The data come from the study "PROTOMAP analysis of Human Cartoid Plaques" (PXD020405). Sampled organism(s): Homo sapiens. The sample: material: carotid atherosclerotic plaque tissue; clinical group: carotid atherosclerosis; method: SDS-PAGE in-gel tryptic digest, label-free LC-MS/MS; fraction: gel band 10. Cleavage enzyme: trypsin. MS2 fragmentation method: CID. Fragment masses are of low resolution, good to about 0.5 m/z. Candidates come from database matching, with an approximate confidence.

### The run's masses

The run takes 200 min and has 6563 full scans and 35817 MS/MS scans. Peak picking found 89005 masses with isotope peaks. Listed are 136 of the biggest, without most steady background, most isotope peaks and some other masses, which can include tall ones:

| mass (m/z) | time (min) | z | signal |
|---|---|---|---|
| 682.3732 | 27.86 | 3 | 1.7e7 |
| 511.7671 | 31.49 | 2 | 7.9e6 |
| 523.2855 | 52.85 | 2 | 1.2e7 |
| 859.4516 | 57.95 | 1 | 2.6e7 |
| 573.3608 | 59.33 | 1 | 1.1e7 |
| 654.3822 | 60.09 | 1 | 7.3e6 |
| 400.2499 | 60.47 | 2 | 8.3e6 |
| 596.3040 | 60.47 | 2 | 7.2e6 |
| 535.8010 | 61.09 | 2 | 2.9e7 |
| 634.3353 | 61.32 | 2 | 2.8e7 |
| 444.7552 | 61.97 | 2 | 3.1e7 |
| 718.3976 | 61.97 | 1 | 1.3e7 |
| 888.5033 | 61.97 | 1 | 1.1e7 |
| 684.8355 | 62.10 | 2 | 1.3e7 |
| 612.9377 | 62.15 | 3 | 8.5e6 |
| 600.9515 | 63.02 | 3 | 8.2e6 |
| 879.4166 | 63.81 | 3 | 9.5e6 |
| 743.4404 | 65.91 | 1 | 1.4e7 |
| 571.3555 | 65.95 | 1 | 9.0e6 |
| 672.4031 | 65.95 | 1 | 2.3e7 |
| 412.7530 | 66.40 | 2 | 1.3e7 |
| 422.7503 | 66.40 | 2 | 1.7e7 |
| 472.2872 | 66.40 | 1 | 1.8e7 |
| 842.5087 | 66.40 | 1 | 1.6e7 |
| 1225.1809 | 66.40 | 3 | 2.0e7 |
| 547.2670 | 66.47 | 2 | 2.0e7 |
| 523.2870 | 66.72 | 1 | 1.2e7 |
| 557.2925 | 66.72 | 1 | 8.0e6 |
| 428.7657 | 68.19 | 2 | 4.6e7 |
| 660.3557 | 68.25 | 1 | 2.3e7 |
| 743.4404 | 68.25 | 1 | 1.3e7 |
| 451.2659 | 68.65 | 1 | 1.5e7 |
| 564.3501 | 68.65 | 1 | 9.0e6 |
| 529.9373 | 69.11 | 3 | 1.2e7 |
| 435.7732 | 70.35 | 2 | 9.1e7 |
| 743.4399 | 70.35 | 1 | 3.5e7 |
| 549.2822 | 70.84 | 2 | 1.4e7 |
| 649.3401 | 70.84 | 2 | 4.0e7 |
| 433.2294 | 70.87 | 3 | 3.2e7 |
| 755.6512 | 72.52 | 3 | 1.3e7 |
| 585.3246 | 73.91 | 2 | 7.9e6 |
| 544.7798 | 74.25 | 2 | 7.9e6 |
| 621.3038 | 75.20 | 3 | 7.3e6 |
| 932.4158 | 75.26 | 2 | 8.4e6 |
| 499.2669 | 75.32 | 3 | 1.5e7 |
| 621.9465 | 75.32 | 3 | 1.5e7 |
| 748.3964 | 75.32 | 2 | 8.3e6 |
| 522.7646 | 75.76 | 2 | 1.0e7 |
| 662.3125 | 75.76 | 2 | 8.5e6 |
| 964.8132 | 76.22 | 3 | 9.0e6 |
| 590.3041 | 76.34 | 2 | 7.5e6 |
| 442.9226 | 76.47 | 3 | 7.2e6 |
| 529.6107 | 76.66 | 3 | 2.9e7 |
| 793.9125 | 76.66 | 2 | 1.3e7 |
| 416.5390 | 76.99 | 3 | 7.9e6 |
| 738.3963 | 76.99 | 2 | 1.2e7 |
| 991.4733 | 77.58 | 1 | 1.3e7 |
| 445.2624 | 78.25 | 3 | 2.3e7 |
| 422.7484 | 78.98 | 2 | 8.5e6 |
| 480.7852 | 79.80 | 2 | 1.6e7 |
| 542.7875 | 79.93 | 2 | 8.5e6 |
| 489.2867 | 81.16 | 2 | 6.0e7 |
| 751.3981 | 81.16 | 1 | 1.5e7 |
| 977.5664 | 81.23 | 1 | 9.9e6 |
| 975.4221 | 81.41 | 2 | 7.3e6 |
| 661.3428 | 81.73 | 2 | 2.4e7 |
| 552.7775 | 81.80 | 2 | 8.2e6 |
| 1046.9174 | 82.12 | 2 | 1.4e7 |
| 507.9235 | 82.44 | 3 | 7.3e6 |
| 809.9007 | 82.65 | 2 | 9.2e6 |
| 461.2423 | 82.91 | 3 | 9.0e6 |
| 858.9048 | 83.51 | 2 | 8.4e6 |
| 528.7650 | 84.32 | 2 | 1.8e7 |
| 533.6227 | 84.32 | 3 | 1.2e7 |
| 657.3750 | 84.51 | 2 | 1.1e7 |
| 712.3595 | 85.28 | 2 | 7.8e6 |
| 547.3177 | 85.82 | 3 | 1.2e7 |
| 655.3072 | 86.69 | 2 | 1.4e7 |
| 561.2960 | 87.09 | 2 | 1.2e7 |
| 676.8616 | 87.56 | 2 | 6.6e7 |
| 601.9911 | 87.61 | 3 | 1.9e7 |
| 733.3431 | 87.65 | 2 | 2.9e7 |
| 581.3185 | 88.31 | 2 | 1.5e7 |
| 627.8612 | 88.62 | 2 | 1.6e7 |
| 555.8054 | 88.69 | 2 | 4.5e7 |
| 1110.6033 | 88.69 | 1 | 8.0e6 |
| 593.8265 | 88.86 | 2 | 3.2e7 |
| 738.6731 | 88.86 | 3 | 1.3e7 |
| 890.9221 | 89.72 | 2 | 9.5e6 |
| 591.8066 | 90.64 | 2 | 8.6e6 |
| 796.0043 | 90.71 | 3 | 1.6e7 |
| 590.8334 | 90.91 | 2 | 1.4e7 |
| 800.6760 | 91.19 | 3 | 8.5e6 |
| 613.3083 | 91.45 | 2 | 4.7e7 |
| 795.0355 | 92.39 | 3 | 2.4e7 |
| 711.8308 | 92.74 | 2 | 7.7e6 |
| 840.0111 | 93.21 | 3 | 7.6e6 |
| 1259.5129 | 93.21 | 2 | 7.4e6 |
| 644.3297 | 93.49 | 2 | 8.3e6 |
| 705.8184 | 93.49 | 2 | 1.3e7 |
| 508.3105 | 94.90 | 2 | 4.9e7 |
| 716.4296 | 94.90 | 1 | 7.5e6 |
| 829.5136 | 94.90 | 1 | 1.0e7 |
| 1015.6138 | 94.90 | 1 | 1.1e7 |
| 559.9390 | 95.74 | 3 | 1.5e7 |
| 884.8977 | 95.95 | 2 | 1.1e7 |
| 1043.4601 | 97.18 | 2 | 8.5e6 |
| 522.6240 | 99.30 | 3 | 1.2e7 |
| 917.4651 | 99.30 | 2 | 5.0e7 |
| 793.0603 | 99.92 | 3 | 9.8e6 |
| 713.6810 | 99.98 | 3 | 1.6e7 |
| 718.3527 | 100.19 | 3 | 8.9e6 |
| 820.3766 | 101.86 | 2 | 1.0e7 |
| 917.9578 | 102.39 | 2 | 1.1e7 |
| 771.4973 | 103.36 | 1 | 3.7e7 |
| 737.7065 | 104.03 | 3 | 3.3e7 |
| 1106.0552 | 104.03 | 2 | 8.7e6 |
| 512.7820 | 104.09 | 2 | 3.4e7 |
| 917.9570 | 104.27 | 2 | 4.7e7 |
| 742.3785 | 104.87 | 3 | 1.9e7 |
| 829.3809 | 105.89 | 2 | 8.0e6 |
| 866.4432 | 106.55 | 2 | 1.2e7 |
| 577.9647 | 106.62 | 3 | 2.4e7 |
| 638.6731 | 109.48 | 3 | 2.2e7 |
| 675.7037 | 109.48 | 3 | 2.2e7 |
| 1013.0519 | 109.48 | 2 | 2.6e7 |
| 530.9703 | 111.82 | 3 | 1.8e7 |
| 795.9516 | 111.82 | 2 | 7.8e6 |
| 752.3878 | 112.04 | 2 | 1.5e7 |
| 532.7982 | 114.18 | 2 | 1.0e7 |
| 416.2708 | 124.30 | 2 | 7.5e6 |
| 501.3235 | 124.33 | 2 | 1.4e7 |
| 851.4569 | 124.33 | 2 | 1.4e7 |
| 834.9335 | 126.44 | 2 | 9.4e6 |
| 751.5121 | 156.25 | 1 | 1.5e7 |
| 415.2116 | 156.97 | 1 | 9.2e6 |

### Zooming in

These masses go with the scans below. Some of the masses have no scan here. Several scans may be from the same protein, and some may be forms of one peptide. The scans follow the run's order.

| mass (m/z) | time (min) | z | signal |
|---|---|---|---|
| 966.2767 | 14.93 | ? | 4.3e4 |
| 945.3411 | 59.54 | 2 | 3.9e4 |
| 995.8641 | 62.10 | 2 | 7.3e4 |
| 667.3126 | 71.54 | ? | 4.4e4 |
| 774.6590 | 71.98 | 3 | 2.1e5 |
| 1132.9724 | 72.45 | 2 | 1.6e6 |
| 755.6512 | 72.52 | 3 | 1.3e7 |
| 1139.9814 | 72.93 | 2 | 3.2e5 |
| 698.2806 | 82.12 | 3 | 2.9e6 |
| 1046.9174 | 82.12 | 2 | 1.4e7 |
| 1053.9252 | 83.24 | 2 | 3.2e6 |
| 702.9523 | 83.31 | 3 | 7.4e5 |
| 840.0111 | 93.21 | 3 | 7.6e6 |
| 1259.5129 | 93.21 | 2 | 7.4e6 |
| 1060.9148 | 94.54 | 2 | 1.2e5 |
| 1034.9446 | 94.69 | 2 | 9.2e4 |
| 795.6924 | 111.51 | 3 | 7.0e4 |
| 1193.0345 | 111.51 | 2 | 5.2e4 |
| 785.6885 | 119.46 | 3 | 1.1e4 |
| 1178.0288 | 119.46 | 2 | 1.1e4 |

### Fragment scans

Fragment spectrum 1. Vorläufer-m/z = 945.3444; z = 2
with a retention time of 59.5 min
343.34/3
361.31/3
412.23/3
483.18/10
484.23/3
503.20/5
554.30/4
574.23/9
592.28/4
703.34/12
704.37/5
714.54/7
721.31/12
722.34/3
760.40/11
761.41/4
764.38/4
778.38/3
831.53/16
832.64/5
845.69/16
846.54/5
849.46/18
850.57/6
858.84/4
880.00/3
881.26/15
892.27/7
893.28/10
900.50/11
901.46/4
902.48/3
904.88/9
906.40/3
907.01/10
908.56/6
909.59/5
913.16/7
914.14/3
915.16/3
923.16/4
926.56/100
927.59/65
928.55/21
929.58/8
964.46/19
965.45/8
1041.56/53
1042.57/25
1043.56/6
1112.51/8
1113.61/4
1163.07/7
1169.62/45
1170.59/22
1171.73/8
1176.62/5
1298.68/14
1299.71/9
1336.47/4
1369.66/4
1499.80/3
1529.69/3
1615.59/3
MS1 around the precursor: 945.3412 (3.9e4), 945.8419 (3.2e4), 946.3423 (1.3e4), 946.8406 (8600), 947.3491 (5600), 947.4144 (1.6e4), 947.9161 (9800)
Fragment assignments:
m/z 554.30: y4+
m/z 714.54: y5+
m/z 926.56: y7+
m/z 1041.56: y8+
m/z 1112.51: y9+
m/z 1169.62: y10+
m/z 1298.68: y11+
m/z 1369.66: y12+
m/z 1529.69: y13+
m/z 845.69: y14++
m/z 881.26: y15++
m/z 361.31: b3+
m/z 592.28: b5+
m/z 721.31: b6+
m/z 778.38: b7+
m/z 849.46: b8+
m/z 964.46: b9+
m/z 1176.62: b11+
m/z 1336.47: b12+
m/z 908.56: y7-H2O+
m/z 343.34: b3-H2O+
m/z 503.20: b4-H2O+
m/z 574.23: b5-H2O+
m/z 703.34: b6-H2O+
m/z 760.40: b7-H2O+
m/z 831.53: b8-H2O+
m/z 722.34: b6+ isotope
m/z 832.64: b8-H2O+ isotope
m/z 850.57: b8+ isotope
m/z 927.59: y7+ isotope
m/z 965.45: b9+ isotope
m/z 1042.57: y8+ isotope
m/z 1113.61: y9+ isotope
m/z 1170.59: y10+ isotope
m/z 1299.71: y11+ isotope
Plausible peptides:
* EAC(cam)C(cam)AEGADPDC(cam)YDTR [confident, 99%]

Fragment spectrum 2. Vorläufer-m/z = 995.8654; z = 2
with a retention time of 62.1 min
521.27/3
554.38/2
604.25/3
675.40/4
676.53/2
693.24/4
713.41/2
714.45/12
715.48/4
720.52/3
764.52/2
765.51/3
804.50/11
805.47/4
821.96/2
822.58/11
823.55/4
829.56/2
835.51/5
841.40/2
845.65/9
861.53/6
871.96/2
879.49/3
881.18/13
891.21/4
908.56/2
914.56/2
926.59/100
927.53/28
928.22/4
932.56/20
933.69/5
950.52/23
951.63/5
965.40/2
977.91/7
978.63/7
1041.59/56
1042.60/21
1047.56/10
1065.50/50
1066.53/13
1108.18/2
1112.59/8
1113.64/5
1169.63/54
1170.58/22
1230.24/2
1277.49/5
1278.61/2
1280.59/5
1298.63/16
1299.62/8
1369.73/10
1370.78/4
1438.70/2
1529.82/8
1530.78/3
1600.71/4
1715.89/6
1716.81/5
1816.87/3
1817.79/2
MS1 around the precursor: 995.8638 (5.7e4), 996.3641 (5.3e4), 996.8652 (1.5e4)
Relative to scan 1, this peptide measures about 101.04 Da heavier. The peaks in common include scan 1's y8+, y9+, y10+, y11+, y12+, y13+, y14++ and y15++. Shifted by that mass: scan 1's b6+ to 822.58 (b7+ here), b7+ to 879.49 (b8+ here), b8+ to 950.52 (b9+ here), b9+ to 1065.50 (b10+ here), b11+ to 1277.49 (b12+ here).
Fragment assignments:
m/z 554.38: y4+
m/z 714.45: y5+
m/z 829.56: y6+
m/z 926.59: y7+
m/z 1041.59: y8+
m/z 1112.59: y9+
m/z 1169.63: y10+
m/z 1298.63: y11+
m/z 1369.73: y12+
m/z 1529.82: y13+
m/z 765.51: y13++
m/z 845.65: y14++
m/z 881.18: y15++
m/z 822.58: b7+
m/z 879.49: b8+
m/z 950.52: b9+
m/z 1065.50: b10+
m/z 1277.49: b12+
m/z 1600.71: b14+
m/z 1816.87: b16+
m/z 908.56: y7-H2O+
m/z 1280.59: y11-H2O+
m/z 604.25: b5-H2O+
m/z 675.40: b6-H2O+
m/z 804.50: b7-H2O+
m/z 861.53: b8-H2O+
m/z 932.56: b9-H2O+
m/z 1047.56: b10-H2O+
m/z 676.53: b6-H2O+ isotope
m/z 715.48: y5+ isotope
m/z 823.55: b7+ isotope
m/z 927.53: y7+ isotope
m/z 933.69: b9-H2O+ isotope
m/z 951.63: b9+ isotope
m/z 1042.60: y8+ isotope
m/z 1066.53: b10+ isotope
m/z 1113.64: y9+ isotope
m/z 1170.58: y10+ isotope
m/z 1278.61: b12+ isotope
m/z 1299.62: y11+ isotope
m/z 1370.78: y12+ isotope
m/z 1530.78: y13+ isotope
m/z 1817.79: b16+ isotope
Plausible peptides:
* TEAC(cam)C(cam)AEGADPDC(cam)YDTR [confident, 99%]

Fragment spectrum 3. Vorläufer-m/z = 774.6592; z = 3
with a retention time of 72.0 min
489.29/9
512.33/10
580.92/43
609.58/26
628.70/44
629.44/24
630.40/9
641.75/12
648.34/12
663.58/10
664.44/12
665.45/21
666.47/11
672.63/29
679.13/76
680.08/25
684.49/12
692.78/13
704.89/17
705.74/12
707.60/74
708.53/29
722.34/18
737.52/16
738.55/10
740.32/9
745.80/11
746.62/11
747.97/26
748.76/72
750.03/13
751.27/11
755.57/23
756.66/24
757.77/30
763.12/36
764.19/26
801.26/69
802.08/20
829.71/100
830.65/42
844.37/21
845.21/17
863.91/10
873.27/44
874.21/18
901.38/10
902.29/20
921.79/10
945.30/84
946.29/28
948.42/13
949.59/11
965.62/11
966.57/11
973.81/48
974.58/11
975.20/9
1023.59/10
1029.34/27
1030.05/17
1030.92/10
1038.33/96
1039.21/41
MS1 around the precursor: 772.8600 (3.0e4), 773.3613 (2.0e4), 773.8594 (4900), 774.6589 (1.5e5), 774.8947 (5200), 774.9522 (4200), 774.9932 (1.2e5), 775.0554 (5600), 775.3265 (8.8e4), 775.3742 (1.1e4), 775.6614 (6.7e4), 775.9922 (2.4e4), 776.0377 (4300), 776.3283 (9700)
Fragment assignments:
m/z 1023.59: y9+
m/z 580.92: y10++
m/z 679.13: y12++
m/z 844.37: y15++
m/z 901.38: y16++
m/z 945.30: y17++
m/z 722.34: b6+
m/z 801.26: y14++ or b7-H2O+
m/z 1038.33: y18++ or b18++
Plausible peptides:
* SC(cam)E(cam)SNSPFPVHPGTAEC(cam)C(cam)TK [doubtful, 25%]
* (cam)-SC(cam)ESNSPFPVHPGTAEC(cam)C(cam)TK [doubtful, 10%]

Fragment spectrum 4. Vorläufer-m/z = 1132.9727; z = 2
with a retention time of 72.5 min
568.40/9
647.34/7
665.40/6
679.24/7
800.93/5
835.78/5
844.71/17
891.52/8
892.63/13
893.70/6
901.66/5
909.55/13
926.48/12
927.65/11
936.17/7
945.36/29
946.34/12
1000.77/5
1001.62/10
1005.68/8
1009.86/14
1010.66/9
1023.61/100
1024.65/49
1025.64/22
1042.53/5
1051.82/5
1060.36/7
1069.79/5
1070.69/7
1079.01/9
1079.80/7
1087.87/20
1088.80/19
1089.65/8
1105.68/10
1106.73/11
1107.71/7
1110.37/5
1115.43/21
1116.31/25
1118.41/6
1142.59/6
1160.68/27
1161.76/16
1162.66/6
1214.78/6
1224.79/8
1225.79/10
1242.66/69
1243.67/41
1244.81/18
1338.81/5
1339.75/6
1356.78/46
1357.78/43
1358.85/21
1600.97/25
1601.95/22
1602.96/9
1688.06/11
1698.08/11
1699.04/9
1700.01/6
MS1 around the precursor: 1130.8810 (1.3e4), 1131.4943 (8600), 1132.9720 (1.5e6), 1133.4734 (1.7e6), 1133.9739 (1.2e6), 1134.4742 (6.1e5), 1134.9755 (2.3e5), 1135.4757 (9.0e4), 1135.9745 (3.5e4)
Fragment assignments:
m/z 568.40: y4+
m/z 926.48: y8+
m/z 1023.61: y9+
m/z 1160.68: y10+
m/z 1356.78: y12+
m/z 1600.97: y14+
m/z 1688.06: y15+
m/z 844.71: y15++
m/z 901.66: y16++
m/z 945.36: y17++
m/z 665.40: b6+
m/z 909.55: b8+
m/z 1105.68: b10+
m/z 1242.66: b11+
m/z 1005.68: y9-H2O+
m/z 1142.59: y10-H2O+
m/z 1338.81: y12-H2O+
m/z 936.17: y17-H2O++
m/z 647.34: b6-H2O+
m/z 891.52: b8-H2O+
m/z 1214.78: a11+
m/z 892.63: b8-NH3+ or y16-H2O++
m/z 1009.86: y18++ or b18++
m/z 1024.65: y9+ isotope
m/z 1161.76: y10+ isotope
m/z 1243.67: b11+ isotope
m/z 1357.78: y12+ isotope
m/z 1601.95: y14+ isotope
Plausible peptides:
* SC(cam)ESNSPFPVHPGTAEC(cam)C(cam)TK [confident, 99%]

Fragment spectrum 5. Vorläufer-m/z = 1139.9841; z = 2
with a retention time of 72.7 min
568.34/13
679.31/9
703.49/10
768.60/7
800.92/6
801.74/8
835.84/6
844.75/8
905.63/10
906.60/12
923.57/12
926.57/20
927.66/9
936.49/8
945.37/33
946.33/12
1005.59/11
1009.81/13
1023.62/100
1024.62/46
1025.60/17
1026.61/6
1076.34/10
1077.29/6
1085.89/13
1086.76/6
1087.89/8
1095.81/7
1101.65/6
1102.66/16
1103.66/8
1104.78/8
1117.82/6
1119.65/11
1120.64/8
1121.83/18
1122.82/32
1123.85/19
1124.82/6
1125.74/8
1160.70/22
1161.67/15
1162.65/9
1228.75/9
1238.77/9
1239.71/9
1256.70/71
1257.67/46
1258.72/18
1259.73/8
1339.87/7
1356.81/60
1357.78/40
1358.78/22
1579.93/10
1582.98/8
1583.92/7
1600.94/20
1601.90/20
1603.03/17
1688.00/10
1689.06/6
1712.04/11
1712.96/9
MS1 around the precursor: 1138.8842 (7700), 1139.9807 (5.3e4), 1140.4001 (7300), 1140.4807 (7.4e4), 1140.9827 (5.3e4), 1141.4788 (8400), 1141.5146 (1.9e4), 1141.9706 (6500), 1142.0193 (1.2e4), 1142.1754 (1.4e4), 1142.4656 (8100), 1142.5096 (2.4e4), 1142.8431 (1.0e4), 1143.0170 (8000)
Against scan 4, this peptide measures about 14.02 Da heavier. Recurring here: scan 4's y8+, y9+, y10+, y12+, y14+, y15+, y15++ and y17++. Moved by the same mass: scan 4's b8+ to 923.57, b10+ to 1119.65, b11+ to 1256.70.
Fragment assignments:
m/z 568.34: y4+
m/z 768.60: y6+
m/z 926.57: y8+
m/z 1023.62: y9+
m/z 1160.70: y10+
m/z 1356.81: y12+
m/z 1600.94: y14+
m/z 800.92: y14++
m/z 1688.00: y15+
m/z 844.75: y15++
m/z 945.37: y17++
m/z 923.57: b8+
m/z 1119.65: b10+
m/z 1256.70: b11+
m/z 1712.04: b16+
m/z 1005.59: y9-H2O+
m/z 1339.87: y12-NH3+
m/z 905.63: b8-H2O+
m/z 906.60: b8-NH3+
m/z 1101.65: b10-H2O+
m/z 1102.66: b10-NH3+
m/z 1238.77: b11-H2O+
m/z 1239.71: b11-NH3+
m/z 1228.75: a11+
m/z 927.66: y8+ isotope
m/z 1024.62: y9+ isotope
m/z 1103.66: b10-NH3+ isotope
m/z 1120.64: b10+ isotope
m/z 1161.67: y10+ isotope
m/z 1257.67: b11+ isotope
m/z 1357.78: y12+ isotope
m/z 1601.90: y14+ isotope
m/z 1689.06: y15+ isotope
m/z 1712.96: b16+ isotope
Plausible peptides:
* SC(cam)E(me)SNSPFPVHPGTAEC(cam)C(cam)TK [leaning, 80%]

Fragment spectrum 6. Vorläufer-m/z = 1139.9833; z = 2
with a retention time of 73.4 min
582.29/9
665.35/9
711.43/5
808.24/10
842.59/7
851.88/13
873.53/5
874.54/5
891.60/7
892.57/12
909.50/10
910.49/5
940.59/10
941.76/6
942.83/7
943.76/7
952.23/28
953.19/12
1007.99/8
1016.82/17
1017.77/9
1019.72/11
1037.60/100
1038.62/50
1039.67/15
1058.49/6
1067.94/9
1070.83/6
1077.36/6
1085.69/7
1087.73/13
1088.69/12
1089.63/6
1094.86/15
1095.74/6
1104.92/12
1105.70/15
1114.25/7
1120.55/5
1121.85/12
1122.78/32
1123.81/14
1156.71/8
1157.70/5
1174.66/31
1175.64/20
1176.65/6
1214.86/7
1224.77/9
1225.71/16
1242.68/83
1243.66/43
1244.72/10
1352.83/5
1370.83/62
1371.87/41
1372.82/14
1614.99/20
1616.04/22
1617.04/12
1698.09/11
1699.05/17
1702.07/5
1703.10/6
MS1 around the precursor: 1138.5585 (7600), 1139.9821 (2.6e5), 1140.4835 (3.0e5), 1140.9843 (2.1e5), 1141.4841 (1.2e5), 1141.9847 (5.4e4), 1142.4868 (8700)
Against scan 4, this peptide measures about 14.02 Da heavier. Recurring here: that scan's b6+, b8+, b10+ and b11+. Moved by the same mass: that scan's y4+ to 582.29, y8+ to 940.59, y9+ to 1037.60, y10+ to 1174.66, y12+ to 1370.83.
Fragment assignments:
m/z 582.29: y4+
m/z 711.43: y5+
m/z 940.59: y8+
m/z 1037.60: y9+
m/z 1174.66: y10+
m/z 1370.83: y12+
m/z 1614.99: y14+
m/z 808.24: y14++
m/z 1702.07: y15+
m/z 851.88: y15++
m/z 952.23: y17++
m/z 665.35: b6+
m/z 909.50: b8+
m/z 1105.70: b10+
m/z 1242.68: b11+
m/z 1156.71: y10-H2O+
m/z 1352.83: y12-H2O+
m/z 842.59: y15-H2O++
m/z 891.60: b8-H2O+
m/z 892.57: b8-NH3+
m/z 1225.71: b11-NH3+
m/z 1016.82: y18++ or b18++
m/z 1087.73: y19-H2O++ or b10-H2O+
m/z 910.49: b8+ isotope
m/z 941.76: y8+ isotope
m/z 1038.62: y9+ isotope
m/z 1175.64: y10+ isotope
m/z 1243.66: b11+ isotope
m/z 1371.87: y12+ isotope
m/z 1616.04: y14+ isotope
m/z 1703.10: y15+ isotope
Plausible peptides:
* SC(cam)ESNSPFPVHPGTAEC(cam)C(pam)TK [leaning, 70%]

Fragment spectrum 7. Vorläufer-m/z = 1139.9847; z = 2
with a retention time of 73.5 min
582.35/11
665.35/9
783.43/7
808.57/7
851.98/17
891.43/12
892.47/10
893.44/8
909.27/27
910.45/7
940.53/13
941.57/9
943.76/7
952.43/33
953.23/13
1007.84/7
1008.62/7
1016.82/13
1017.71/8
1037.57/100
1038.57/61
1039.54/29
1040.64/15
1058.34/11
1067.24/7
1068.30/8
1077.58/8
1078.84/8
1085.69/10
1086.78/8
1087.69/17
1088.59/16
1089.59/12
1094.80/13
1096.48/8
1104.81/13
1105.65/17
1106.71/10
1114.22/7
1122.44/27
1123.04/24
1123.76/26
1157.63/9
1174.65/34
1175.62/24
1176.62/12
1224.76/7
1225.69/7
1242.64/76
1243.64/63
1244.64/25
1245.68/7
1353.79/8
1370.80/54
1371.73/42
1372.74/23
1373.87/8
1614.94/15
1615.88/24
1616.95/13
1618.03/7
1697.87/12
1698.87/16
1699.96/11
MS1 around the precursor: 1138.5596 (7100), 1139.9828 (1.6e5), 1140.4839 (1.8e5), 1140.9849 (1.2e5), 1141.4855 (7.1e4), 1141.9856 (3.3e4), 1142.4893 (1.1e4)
Fragment assignments:
m/z 582.35: y4+
m/z 940.53: y8+
m/z 1037.57: y9+
m/z 1174.65: y10+
m/z 1370.80: y12+
m/z 1614.94: y14+
m/z 665.35: b6+
m/z 1105.65: b10+
m/z 1242.64: b11+
m/z 1697.87: b16+
m/z 1067.24: b19++
m/z 1157.63: y10-NH3+
m/z 1353.79: y12-NH3+
m/z 891.43: b8-H2O+
m/z 1224.76: b11-H2O+
m/z 1077.58: a10+
m/z 1016.82: y18++ or b18++
m/z 1087.69: b10-H2O+ or y19-H2O++
m/z 941.57: y8+ isotope
m/z 1038.57: y9+ isotope
m/z 1106.71: b10+ isotope
m/z 1175.62: y10+ isotope
m/z 1243.64: b11+ isotope
m/z 1371.73: y12+ isotope
Plausible peptides:
* SC(cam)ESNSPFPVHPGTAEC(pam)C(cam)TK [tentative, 40%]

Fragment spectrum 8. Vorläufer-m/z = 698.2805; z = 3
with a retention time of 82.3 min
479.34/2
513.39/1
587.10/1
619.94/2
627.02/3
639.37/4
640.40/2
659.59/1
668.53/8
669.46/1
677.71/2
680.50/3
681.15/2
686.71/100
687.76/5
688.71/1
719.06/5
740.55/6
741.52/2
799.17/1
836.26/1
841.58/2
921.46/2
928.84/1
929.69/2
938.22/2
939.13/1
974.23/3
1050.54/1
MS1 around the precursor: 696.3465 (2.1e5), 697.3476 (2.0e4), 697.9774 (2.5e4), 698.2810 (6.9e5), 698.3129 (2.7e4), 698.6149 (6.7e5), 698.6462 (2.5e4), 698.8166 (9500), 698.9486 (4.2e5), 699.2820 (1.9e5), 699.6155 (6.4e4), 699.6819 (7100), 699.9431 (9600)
Fragment assignments:
m/z 479.34: y4+
m/z 639.37: y5+
m/z 740.55: y6+
m/z 921.46: b8+
m/z 627.02: b11++
m/z 974.23: b17++
m/z 668.53: b12-H2O++
m/z 719.06: b13-H2O++
m/z 640.40: y5+ isotope
m/z 741.52: y6+ isotope
Plausible peptides:
* SLGEC(cam)C(cam)DVEDSTTC(cam)FNAK [fairly confident, 90%]

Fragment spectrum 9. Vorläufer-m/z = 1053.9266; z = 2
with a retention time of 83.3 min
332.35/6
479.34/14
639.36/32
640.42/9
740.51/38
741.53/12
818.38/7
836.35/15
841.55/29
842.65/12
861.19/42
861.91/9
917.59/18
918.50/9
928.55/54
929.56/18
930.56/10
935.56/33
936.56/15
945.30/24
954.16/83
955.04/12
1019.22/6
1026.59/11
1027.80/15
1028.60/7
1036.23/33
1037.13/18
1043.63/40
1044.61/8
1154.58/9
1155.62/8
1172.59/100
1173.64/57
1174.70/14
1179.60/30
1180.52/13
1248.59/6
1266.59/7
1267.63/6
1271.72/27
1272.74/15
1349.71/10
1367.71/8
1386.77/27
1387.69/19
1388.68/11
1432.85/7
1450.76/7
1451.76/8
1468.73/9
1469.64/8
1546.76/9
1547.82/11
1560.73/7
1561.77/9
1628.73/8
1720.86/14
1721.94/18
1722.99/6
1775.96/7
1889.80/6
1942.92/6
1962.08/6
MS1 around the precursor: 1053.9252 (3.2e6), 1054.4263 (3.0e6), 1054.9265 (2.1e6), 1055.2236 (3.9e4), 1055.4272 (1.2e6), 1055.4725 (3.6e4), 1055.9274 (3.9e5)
Relative to scan 8, this peptide measures about 14.02 Da heavier. Shared peaks include that scan's y4+, y5+ and y6+. Moved by the same mass: scan 8's b8+ to 935.56.
Fragment assignments:
m/z 332.35: y3+
m/z 479.34: y4+
m/z 639.36: y5+
m/z 740.51: y6+
m/z 841.55: y7+
m/z 928.55: y8+
m/z 1043.63: y9+
m/z 1172.59: y10+
m/z 1271.72: y11+
m/z 1386.77: y12+
m/z 1546.76: y13+
m/z 1720.86: y14+
m/z 861.19: y14++
m/z 954.16: y16++
m/z 836.35: b7+
m/z 935.56: b8+
m/z 1179.60: b10+
m/z 1266.59: b11+
m/z 1367.71: b12+
m/z 1468.73: b13+
m/z 1628.73: b14+
m/z 1775.96: b15+
m/z 1026.59: y9-NH3+
m/z 1154.58: y10-H2O+
m/z 818.38: b7-H2O+
m/z 917.59: b8-H2O+
m/z 1248.59: b11-H2O+
m/z 1349.71: b12-H2O+
m/z 1450.76: b13-H2O+
m/z 1451.76: b13-NH3+
m/z 1942.92: b17-H2O+
m/z 640.42: y5+ isotope
m/z 741.53: y6+ isotope
m/z 842.65: y7+ isotope
m/z 918.50: b8-H2O+ isotope
m/z 929.56: y8+ isotope
m/z 936.56: b8+ isotope
m/z 1044.61: y9+ isotope
m/z 1173.64: y10+ isotope
m/z 1180.52: b10+ isotope
m/z 1267.63: b11+ isotope
m/z 1272.74: y11+ isotope
m/z 1387.69: y12+ isotope
m/z 1469.64: b13+ isotope
m/z 1721.94: y14+ isotope
Plausible peptides:
* SLGEC(pam)C(cam)DVEDSTTC(cam)FNAK [fairly confident, 90%]

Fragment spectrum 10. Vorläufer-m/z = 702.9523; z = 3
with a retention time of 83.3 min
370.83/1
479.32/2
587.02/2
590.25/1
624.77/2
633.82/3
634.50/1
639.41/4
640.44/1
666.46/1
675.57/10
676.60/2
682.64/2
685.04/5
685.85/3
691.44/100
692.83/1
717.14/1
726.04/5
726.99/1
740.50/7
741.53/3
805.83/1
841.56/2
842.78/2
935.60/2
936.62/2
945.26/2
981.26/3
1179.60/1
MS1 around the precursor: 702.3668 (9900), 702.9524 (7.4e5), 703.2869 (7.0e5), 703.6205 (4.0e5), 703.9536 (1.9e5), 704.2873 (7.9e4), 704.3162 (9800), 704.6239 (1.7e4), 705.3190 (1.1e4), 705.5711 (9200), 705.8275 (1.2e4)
Fragment assignments:
m/z 639.41: y5+
m/z 740.50: y6+
m/z 1179.60: b10+
m/z 633.82: b11++
m/z 981.26: b17++
m/z 624.77: b11-H2O++
m/z 675.57: b12-H2O++
m/z 726.04: b13-H2O++
m/z 640.44: y5+ isotope
m/z 741.53: y6+ isotope
Plausible peptides:
* SLGEC(pam)C(cam)DVEDSTTC(cam)FNAK [doubtful, 35%]

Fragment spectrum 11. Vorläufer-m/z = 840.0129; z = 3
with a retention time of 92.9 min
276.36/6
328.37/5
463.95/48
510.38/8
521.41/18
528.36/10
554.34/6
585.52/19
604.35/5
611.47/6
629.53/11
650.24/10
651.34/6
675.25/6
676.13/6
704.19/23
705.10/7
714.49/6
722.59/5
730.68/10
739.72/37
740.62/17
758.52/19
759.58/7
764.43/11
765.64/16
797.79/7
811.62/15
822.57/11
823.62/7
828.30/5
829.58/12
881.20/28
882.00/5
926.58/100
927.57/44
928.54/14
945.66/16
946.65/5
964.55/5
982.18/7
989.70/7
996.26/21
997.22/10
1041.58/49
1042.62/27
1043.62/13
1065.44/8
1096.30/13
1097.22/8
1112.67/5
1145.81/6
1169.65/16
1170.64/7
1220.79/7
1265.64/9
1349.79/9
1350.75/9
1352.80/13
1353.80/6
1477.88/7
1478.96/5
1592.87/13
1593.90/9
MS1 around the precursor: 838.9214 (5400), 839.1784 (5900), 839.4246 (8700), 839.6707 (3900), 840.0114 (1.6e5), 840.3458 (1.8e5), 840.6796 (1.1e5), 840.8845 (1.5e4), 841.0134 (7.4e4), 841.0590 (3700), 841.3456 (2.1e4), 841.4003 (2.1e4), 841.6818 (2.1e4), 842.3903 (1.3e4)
Compared with scan 2, this peptide measures about 527.30 Da heavier. The peaks in common include that scan's y4+, y5+, y7+, y8+, y9+, y10+, y13++ and y15++. Shifted by that mass: that scan's b7+ to 1349.79 (b12+ here), b9+ to 1477.88 (b14+ here), b10+ to 1592.87 (b15+ here).
Fragment assignments:
m/z 276.36: y2+
m/z 554.34: y4+
m/z 714.49: y5+
m/z 926.58: y7+
m/z 463.95: y7++
m/z 1041.58: y8+
m/z 521.41: y8++
m/z 1112.67: y9+
m/z 1169.65: y10+
m/z 585.52: y10++
m/z 650.24: y11++
m/z 765.64: y13++
m/z 881.20: y15++
m/z 945.66: y16++
m/z 996.26: y17++
m/z 1096.30: y19++
m/z 1145.81: y20++
m/z 328.37: b3+
m/z 528.36: b5+
m/z 629.53: b6+
m/z 758.52: b7+
m/z 989.70: b9+
m/z 1220.79: b11+
m/z 1349.79: b12+
m/z 704.19: b13++
m/z 1477.88: b14+
m/z 739.72: b14++
m/z 1592.87: b15+
m/z 510.38: b5-H2O+
m/z 811.62: b8-H2O+
m/z 730.68: b14-H2O++
m/z 829.58: b8+ or y6+
m/z 759.58: b7+ isotope
m/z 927.57: y7+ isotope
m/z 1042.62: y8+ isotope
m/z 1170.64: y10+ isotope
m/z 1350.75: b12+ isotope
m/z 1478.96: b14+ isotope
m/z 1593.90: b15+ isotope
Plausible peptides:
* EVVSLTEAC(cam)C(cam)AEGADPDC(cam)YDTR [confident, 99%]

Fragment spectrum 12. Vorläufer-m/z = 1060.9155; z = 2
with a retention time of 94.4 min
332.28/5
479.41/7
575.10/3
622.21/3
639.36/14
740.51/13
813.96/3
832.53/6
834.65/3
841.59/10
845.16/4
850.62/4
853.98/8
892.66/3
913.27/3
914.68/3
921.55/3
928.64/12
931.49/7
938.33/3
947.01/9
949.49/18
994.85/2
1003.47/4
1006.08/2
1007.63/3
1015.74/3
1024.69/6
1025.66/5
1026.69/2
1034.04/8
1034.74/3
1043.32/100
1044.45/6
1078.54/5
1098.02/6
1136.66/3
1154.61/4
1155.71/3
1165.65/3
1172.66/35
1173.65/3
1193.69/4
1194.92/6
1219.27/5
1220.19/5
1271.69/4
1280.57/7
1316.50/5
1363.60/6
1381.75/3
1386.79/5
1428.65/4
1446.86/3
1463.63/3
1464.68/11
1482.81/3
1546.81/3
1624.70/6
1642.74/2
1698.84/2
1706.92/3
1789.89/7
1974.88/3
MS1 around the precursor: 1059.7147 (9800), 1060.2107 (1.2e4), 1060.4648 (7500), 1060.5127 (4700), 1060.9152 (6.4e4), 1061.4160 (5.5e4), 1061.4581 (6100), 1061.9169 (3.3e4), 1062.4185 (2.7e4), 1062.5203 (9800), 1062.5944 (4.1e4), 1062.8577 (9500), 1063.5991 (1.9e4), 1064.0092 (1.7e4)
Against scan 8, the neutral mass is about 28.00 Da heavier. Recurring here: that scan's y4+, y5+ and y6+. Moved by the same mass: that scan's b8+ to 949.49.
Fragment assignments:
m/z 332.28: y3+
m/z 479.41: y4+
m/z 639.36: y5+
m/z 740.51: y6+
m/z 841.59: y7+
m/z 928.64: y8+
m/z 1172.66: y10+
m/z 1271.69: y11+
m/z 1386.79: y12+
m/z 1546.81: y13+
m/z 1706.92: y14+
m/z 853.98: y14++
m/z 947.01: y16++
m/z 1003.47: y17++
m/z 949.49: b8+
m/z 1078.54: b9+
m/z 1193.69: b10+
m/z 1280.57: b11+
m/z 1381.75: b12+
m/z 1482.81: b13+
m/z 1642.74: b14+
m/z 1789.89: b15+
m/z 1974.88: b17+
m/z 1154.61: y10-H2O+
m/z 832.53: b7-H2O+
m/z 931.49: b8-H2O+
m/z 1363.60: b12-H2O+
m/z 1464.68: b13-H2O+
m/z 1624.70: b14-H2O+
m/z 921.55: a8+
m/z 1165.65: a10+
m/z 1173.65: y10+ isotope
Plausible peptides:
* (fo)-SLGEC(cam)C(cam)DVEDSTTC(cam)FNAK [fairly confident, 85%]

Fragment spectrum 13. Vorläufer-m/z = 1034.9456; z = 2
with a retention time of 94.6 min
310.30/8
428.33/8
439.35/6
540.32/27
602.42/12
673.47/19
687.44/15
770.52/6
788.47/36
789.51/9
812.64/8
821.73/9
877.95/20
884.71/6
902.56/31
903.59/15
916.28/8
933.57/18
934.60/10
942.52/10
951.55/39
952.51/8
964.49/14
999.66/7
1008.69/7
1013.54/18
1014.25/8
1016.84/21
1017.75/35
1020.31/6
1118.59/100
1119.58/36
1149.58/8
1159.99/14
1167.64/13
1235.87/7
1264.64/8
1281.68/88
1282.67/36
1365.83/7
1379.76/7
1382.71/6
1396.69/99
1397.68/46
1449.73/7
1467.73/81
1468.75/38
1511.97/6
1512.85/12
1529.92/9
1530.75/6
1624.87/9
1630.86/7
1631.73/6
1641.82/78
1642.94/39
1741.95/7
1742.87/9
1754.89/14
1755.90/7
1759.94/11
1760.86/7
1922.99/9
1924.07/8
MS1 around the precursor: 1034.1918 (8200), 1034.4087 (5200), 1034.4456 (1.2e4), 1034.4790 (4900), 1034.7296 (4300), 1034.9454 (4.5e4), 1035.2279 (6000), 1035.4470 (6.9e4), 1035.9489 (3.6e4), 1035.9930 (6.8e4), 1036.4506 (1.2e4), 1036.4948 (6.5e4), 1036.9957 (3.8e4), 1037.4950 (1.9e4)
Fragment assignments:
m/z 310.30: y2+
m/z 439.35: y3+
m/z 540.32: y4+
m/z 687.44: y5+
m/z 902.56: y7+
m/z 1118.59: y9+
m/z 1281.68: y10+
m/z 1396.69: y11+
m/z 1467.73: y12+
m/z 1641.82: y13+
m/z 821.73: y13++
m/z 1754.89: y14+
m/z 877.95: y14++
m/z 942.52: y15++
m/z 428.33: b4+
m/z 602.42: b5+
m/z 673.47: b6+
m/z 951.55: b8+
m/z 1167.64: b10+
m/z 1382.71: b12+
m/z 1529.92: b13+
m/z 1630.86: b14+
m/z 1759.94: b15+
m/z 1922.99: b16+
m/z 1013.54: y8-H2O+
m/z 1379.76: y11-NH3+
m/z 1449.73: y12-H2O+
m/z 812.64: y13-H2O++
m/z 1149.58: b10-H2O+
m/z 1365.83: b12-NH3+
m/z 1512.85: b13-NH3+
m/z 1741.95: b15-H2O+
m/z 1742.87: b15-NH3+
m/z 788.47: y6+ or b7+
m/z 933.57: b8-H2O+ or y15-H2O++
m/z 1264.64: b11-NH3+ or y10-NH3+
m/z 903.59: y7+ isotope
m/z 952.51: b8+ isotope
m/z 1119.58: y9+ isotope
m/z 1282.67: y10+ isotope
m/z 1397.68: y11+ isotope
m/z 1468.75: y12+ isotope
m/z 1530.75: b13+ isotope
m/z 1631.73: b14+ isotope
m/z 1642.94: y13+ isotope
m/z 1755.90: y14+ isotope
m/z 1760.86: b15+ isotope
m/z 1924.07: b16+ isotope
Plausible peptides:
* GQELC(pam)ADYSENTFTEYK [fairly confident, 90%]

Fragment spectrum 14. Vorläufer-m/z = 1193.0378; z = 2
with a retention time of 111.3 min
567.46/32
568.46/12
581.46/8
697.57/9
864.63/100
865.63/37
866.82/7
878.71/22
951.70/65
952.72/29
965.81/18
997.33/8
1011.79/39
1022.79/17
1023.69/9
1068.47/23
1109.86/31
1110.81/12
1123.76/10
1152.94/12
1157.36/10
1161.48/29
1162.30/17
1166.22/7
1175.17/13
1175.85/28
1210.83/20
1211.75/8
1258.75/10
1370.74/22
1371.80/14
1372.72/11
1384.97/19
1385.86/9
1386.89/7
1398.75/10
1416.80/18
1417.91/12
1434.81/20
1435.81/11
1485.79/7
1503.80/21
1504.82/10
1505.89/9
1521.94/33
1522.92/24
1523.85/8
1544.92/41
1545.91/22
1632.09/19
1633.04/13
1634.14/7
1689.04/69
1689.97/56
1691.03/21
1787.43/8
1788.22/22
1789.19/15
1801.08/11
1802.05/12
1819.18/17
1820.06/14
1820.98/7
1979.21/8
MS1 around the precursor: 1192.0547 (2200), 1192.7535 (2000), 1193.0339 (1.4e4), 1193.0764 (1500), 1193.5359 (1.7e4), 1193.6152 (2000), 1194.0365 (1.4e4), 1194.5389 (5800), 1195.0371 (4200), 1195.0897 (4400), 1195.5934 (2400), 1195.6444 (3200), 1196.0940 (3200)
Fragment assignments:
m/z 567.46: y4+
m/z 864.63: y7+
m/z 951.70: y8+
m/z 1022.79: y9+
m/z 1109.86: y10+
m/z 1210.83: y11+
m/z 1370.74: y12+
m/z 1544.92: y13+
m/z 1632.09: y14+
m/z 1689.04: y15+
m/z 1788.22: y16+
m/z 1011.79: y18++
m/z 1068.47: y19++
m/z 697.57: b6+
m/z 1175.85: b10+
m/z 1434.81: b13+
m/z 1521.94: b14+
m/z 1819.18: b17+
m/z 1979.21: b18+
m/z 581.46: b5-NH3+
m/z 1258.75: b11-H2O+
m/z 1416.80: b13-H2O+
m/z 1503.80: b14-H2O+
m/z 1801.08: b17-H2O+
m/z 568.46: y4+ isotope
m/z 865.63: y7+ isotope
m/z 952.72: y8+ isotope
m/z 1023.69: y9+ isotope
m/z 1110.81: y10+ isotope
m/z 1211.75: y11+ isotope
m/z 1371.80: y12+ isotope
m/z 1417.91: b13-H2O+ isotope
m/z 1435.81: b13+ isotope
m/z 1504.82: b14-H2O+ isotope
m/z 1522.92: b14+ isotope
m/z 1545.91: y13+ isotope
m/z 1633.04: y14+ isotope
m/z 1689.97: y15+ isotope
m/z 1789.19: y16+ isotope
m/z 1802.05: b17-H2O+ isotope
m/z 1820.06: b17+ isotope
Plausible peptides:
* SYLSM(ox)VGSC(pam)C(cam)TSASPTVC(cam)FLK [fairly confident, 90%]

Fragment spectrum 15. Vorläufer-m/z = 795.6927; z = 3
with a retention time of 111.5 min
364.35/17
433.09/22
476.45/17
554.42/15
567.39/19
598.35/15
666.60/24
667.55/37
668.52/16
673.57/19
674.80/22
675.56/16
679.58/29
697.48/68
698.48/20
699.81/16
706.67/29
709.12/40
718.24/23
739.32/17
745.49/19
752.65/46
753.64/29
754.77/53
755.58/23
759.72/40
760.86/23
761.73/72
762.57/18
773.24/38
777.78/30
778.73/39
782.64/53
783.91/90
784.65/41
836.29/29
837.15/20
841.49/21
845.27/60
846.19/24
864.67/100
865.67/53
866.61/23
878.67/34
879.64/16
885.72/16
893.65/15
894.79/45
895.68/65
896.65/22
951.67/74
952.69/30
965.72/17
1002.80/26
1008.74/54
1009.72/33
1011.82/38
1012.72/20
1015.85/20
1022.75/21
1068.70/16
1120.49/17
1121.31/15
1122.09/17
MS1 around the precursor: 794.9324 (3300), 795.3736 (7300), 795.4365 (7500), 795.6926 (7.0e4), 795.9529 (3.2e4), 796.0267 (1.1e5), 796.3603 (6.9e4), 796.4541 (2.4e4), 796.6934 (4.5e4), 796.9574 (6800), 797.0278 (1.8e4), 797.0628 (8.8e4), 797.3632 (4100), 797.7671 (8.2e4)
The same neutral mass as scan 14, at another charge and at about the same time. Recurring here: scan 14's b6+, y4+, y7+, y8+, y9+ and y18++.
Fragment assignments:
m/z 567.39: y4+
m/z 666.60: y5+
m/z 864.67: y7+
m/z 433.09: y7++
m/z 951.67: y8+
m/z 476.45: y8++
m/z 1022.75: y9+
m/z 773.24: y13++
m/z 845.27: y15++
m/z 894.79: y16++
m/z 1011.82: y18++
m/z 364.35: b3+
m/z 598.35: b5+
m/z 697.48: b6+
m/z 841.49: b8+
m/z 718.24: b13++
m/z 761.73: b14++
m/z 673.57: b12-H2O++
m/z 709.12: b13-H2O++
m/z 752.65: b14-H2O++
m/z 698.48: b6+ isotope
m/z 865.67: y7+ isotope
m/z 952.69: y8+ isotope
Plausible peptides:
* SYLSM(ox)VGSC(pam)C(cam)TSASPTVC(cam)FLK [fairly confident, 85%]

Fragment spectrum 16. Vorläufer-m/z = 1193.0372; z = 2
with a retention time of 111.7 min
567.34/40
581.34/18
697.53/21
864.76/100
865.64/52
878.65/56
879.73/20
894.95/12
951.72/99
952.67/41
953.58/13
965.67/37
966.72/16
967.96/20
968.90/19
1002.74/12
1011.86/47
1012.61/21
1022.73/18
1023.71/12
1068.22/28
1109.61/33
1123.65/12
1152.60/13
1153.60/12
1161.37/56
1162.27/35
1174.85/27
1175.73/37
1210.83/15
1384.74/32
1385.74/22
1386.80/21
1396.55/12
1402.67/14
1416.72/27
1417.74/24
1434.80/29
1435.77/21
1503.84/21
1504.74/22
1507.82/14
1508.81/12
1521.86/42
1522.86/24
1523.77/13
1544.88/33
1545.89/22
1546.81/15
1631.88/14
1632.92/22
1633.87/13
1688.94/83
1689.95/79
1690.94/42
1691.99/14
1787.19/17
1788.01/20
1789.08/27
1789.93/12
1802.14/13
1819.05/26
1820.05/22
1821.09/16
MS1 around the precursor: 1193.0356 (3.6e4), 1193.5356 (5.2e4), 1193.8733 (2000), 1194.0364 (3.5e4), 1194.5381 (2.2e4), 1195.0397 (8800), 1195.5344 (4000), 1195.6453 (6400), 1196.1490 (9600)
The same precursor as scan 14 and at about the same time. A modification may sit on another residue here, which would move the fragments between the two sites. Shared peaks include scan 14's y10+, y11+, y13+, y14+, y15+, y16+, y18++ and y19++.
Fragment assignments:
m/z 567.34: y4+
m/z 864.76: y7+
m/z 951.72: y8+
m/z 1022.73: y9+
m/z 1109.61: y10+
m/z 1210.83: y11+
m/z 1384.74: y12+
m/z 1544.88: y13+
m/z 1631.88: y14+
m/z 1688.94: y15+
m/z 1788.01: y16+
m/z 1011.86: y18++
m/z 1068.22: y19++
m/z 697.53: b6+
m/z 1175.73: b10+
m/z 1434.80: b13+
m/z 1521.86: b14+
m/z 1819.05: b17+
m/z 1416.72: b13-H2O+
m/z 1503.84: b14-H2O+
m/z 865.64: y7+ isotope
m/z 952.67: y8+ isotope
m/z 1023.71: y9+ isotope
m/z 1385.74: y12+ isotope
m/z 1417.74: b13-H2O+ isotope
m/z 1435.77: b13+ isotope
m/z 1522.86: b14+ isotope
m/z 1545.89: y13+ isotope
m/z 1689.95: y15+ isotope
m/z 1789.08: y16+ isotope
m/z 1820.05: b17+ isotope
Plausible peptides:
* SYLSM(ox)VGSC(cam)C(pam)TSASPTVC(cam)FLK [fairly confident, 90%]

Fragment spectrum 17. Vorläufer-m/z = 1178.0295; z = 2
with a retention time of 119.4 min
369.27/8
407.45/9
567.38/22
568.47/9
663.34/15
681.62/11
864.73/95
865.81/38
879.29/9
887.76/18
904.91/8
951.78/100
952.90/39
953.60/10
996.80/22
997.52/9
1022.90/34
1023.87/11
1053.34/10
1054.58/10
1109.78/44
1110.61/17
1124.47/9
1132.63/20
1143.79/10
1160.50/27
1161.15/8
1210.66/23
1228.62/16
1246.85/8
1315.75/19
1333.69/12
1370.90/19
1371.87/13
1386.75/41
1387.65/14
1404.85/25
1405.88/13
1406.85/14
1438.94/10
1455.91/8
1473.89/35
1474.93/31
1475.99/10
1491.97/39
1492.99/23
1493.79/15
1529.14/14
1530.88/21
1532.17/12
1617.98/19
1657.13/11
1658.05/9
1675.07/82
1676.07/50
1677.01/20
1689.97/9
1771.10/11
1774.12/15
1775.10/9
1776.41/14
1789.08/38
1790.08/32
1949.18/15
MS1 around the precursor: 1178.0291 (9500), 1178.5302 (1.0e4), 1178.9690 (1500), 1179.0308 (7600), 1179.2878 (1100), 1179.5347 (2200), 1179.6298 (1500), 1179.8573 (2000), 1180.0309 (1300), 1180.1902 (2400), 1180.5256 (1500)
Against scan 15, this peptide measures about 30.01 Da lighter. The peaks in common include scan 15's y4+, y7+, y8+ and y9+. Shifted by that mass, divided by the ion's charge: that scan's y18++ to 996.80.
Fragment assignments:
m/z 407.45: y3+
m/z 567.38: y4+
m/z 864.73: y7+
m/z 951.78: y8+
m/z 1022.90: y9+
m/z 1109.78: y10+
m/z 1210.66: y11+
m/z 1370.90: y12+
m/z 1530.88: y13+
m/z 1617.98: y14+
m/z 1675.07: y15+
m/z 1774.12: y16+
m/z 887.76: y16++
m/z 996.80: y18++
m/z 1053.34: y19++
m/z 681.62: b6+
m/z 1246.85: b11+
m/z 1333.69: b12+
m/z 1404.85: b13+
m/z 1491.97: b14+
m/z 1689.97: b16+
m/z 1789.08: b17+
m/z 1949.18: b18+
m/z 1228.62: b11-H2O+
m/z 1315.75: b12-H2O+
m/z 1386.75: b13-H2O+
m/z 1473.89: b14-H2O+
m/z 1771.10: b17-H2O+
m/z 568.47: y4+ isotope
m/z 865.81: y7+ isotope
m/z 952.90: y8+ isotope
m/z 1023.87: y9+ isotope
m/z 1110.61: y10+ isotope
m/z 1371.87: y12+ isotope
m/z 1387.65: b13-H2O+ isotope
m/z 1405.88: b13+ isotope
m/z 1474.93: b14-H2O+ isotope
m/z 1492.99: b14+ isotope
m/z 1676.07: y15+ isotope
m/z 1775.10: y16+ isotope
m/z 1790.08: b17+ isotope
Plausible peptides:
* SYLSMVGSC(cam)C(cam)TSASPTVC(cam)FLK [confident, 99%]

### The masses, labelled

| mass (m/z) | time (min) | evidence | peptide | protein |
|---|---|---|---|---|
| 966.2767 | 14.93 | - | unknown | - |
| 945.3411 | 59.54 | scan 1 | EAC(cam)C(cam)AEGADPDC(cam)YDTR | GC |
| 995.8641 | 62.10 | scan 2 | TEAC(cam)C(cam)AEGADPDC(cam)YDTR | GC |
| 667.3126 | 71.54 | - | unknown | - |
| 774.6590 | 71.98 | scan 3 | SC(cam)E(cam)SNSPFPVHPGTAEC(cam)C(cam)TK (only a guess) | GC, if the peptide is right |
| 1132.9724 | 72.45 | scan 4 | SC(cam)ESNSPFPVHPGTAEC(cam)C(cam)TK | GC |
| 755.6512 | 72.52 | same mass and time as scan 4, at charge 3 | SC(cam)ESNSPFPVHPGTAEC(cam)C(cam)TK | GC |
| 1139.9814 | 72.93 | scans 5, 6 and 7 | SC(cam)E(me)SNSPFPVHPGTAEC(cam)C(cam)TK (uncertain) | GC, if the peptide is right |
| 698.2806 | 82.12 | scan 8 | SLGEC(cam)C(cam)DVEDSTTC(cam)FNAK | GC |
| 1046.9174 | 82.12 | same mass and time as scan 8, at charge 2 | SLGEC(cam)C(cam)DVEDSTTC(cam)FNAK | GC |
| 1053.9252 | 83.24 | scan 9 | SLGEC(pam)C(cam)DVEDSTTC(cam)FNAK | GC |
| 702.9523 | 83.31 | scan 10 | SLGEC(pam)C(cam)DVEDSTTC(cam)FNAK (only a guess) | GC, if the peptide is right |
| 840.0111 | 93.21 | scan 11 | EVVSLTEAC(cam)C(cam)AEGADPDC(cam)YDTR | GC |
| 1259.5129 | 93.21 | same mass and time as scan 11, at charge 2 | EVVSLTEAC(cam)C(cam)AEGADPDC(cam)YDTR | GC |
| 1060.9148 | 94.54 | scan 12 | (fo)-SLGEC(cam)C(cam)DVEDSTTC(cam)FNAK | GC |
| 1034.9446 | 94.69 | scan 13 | GQELC(pam)ADYSENTFTEYK | GC |
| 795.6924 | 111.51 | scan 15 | SYLSM(ox)VGSC(pam)C(cam)TSASPTVC(cam)FLK | GC |
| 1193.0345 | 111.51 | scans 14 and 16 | SYLSM(ox)VGSC(cam)C(pam)TSASPTVC(cam)FLK | GC |
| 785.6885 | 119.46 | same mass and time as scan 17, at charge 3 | SYLSMVGSC(cam)C(cam)TSASPTVC(cam)FLK | GC |
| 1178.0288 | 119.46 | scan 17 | SYLSMVGSC(cam)C(cam)TSASPTVC(cam)FLK | GC |

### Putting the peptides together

- Scans 1, 2, 4, 8, 9, 11, 12, 13, 14, 15, 16 and 17: 7 peptides of Vitamin D-binding protein (GC, P02774). These scans cover residues 66-87, 95-114, 181-201, 371-388 and 403-419 of its 474 residues. Scans 3, 5, 6, 7 and 10 may belong here too.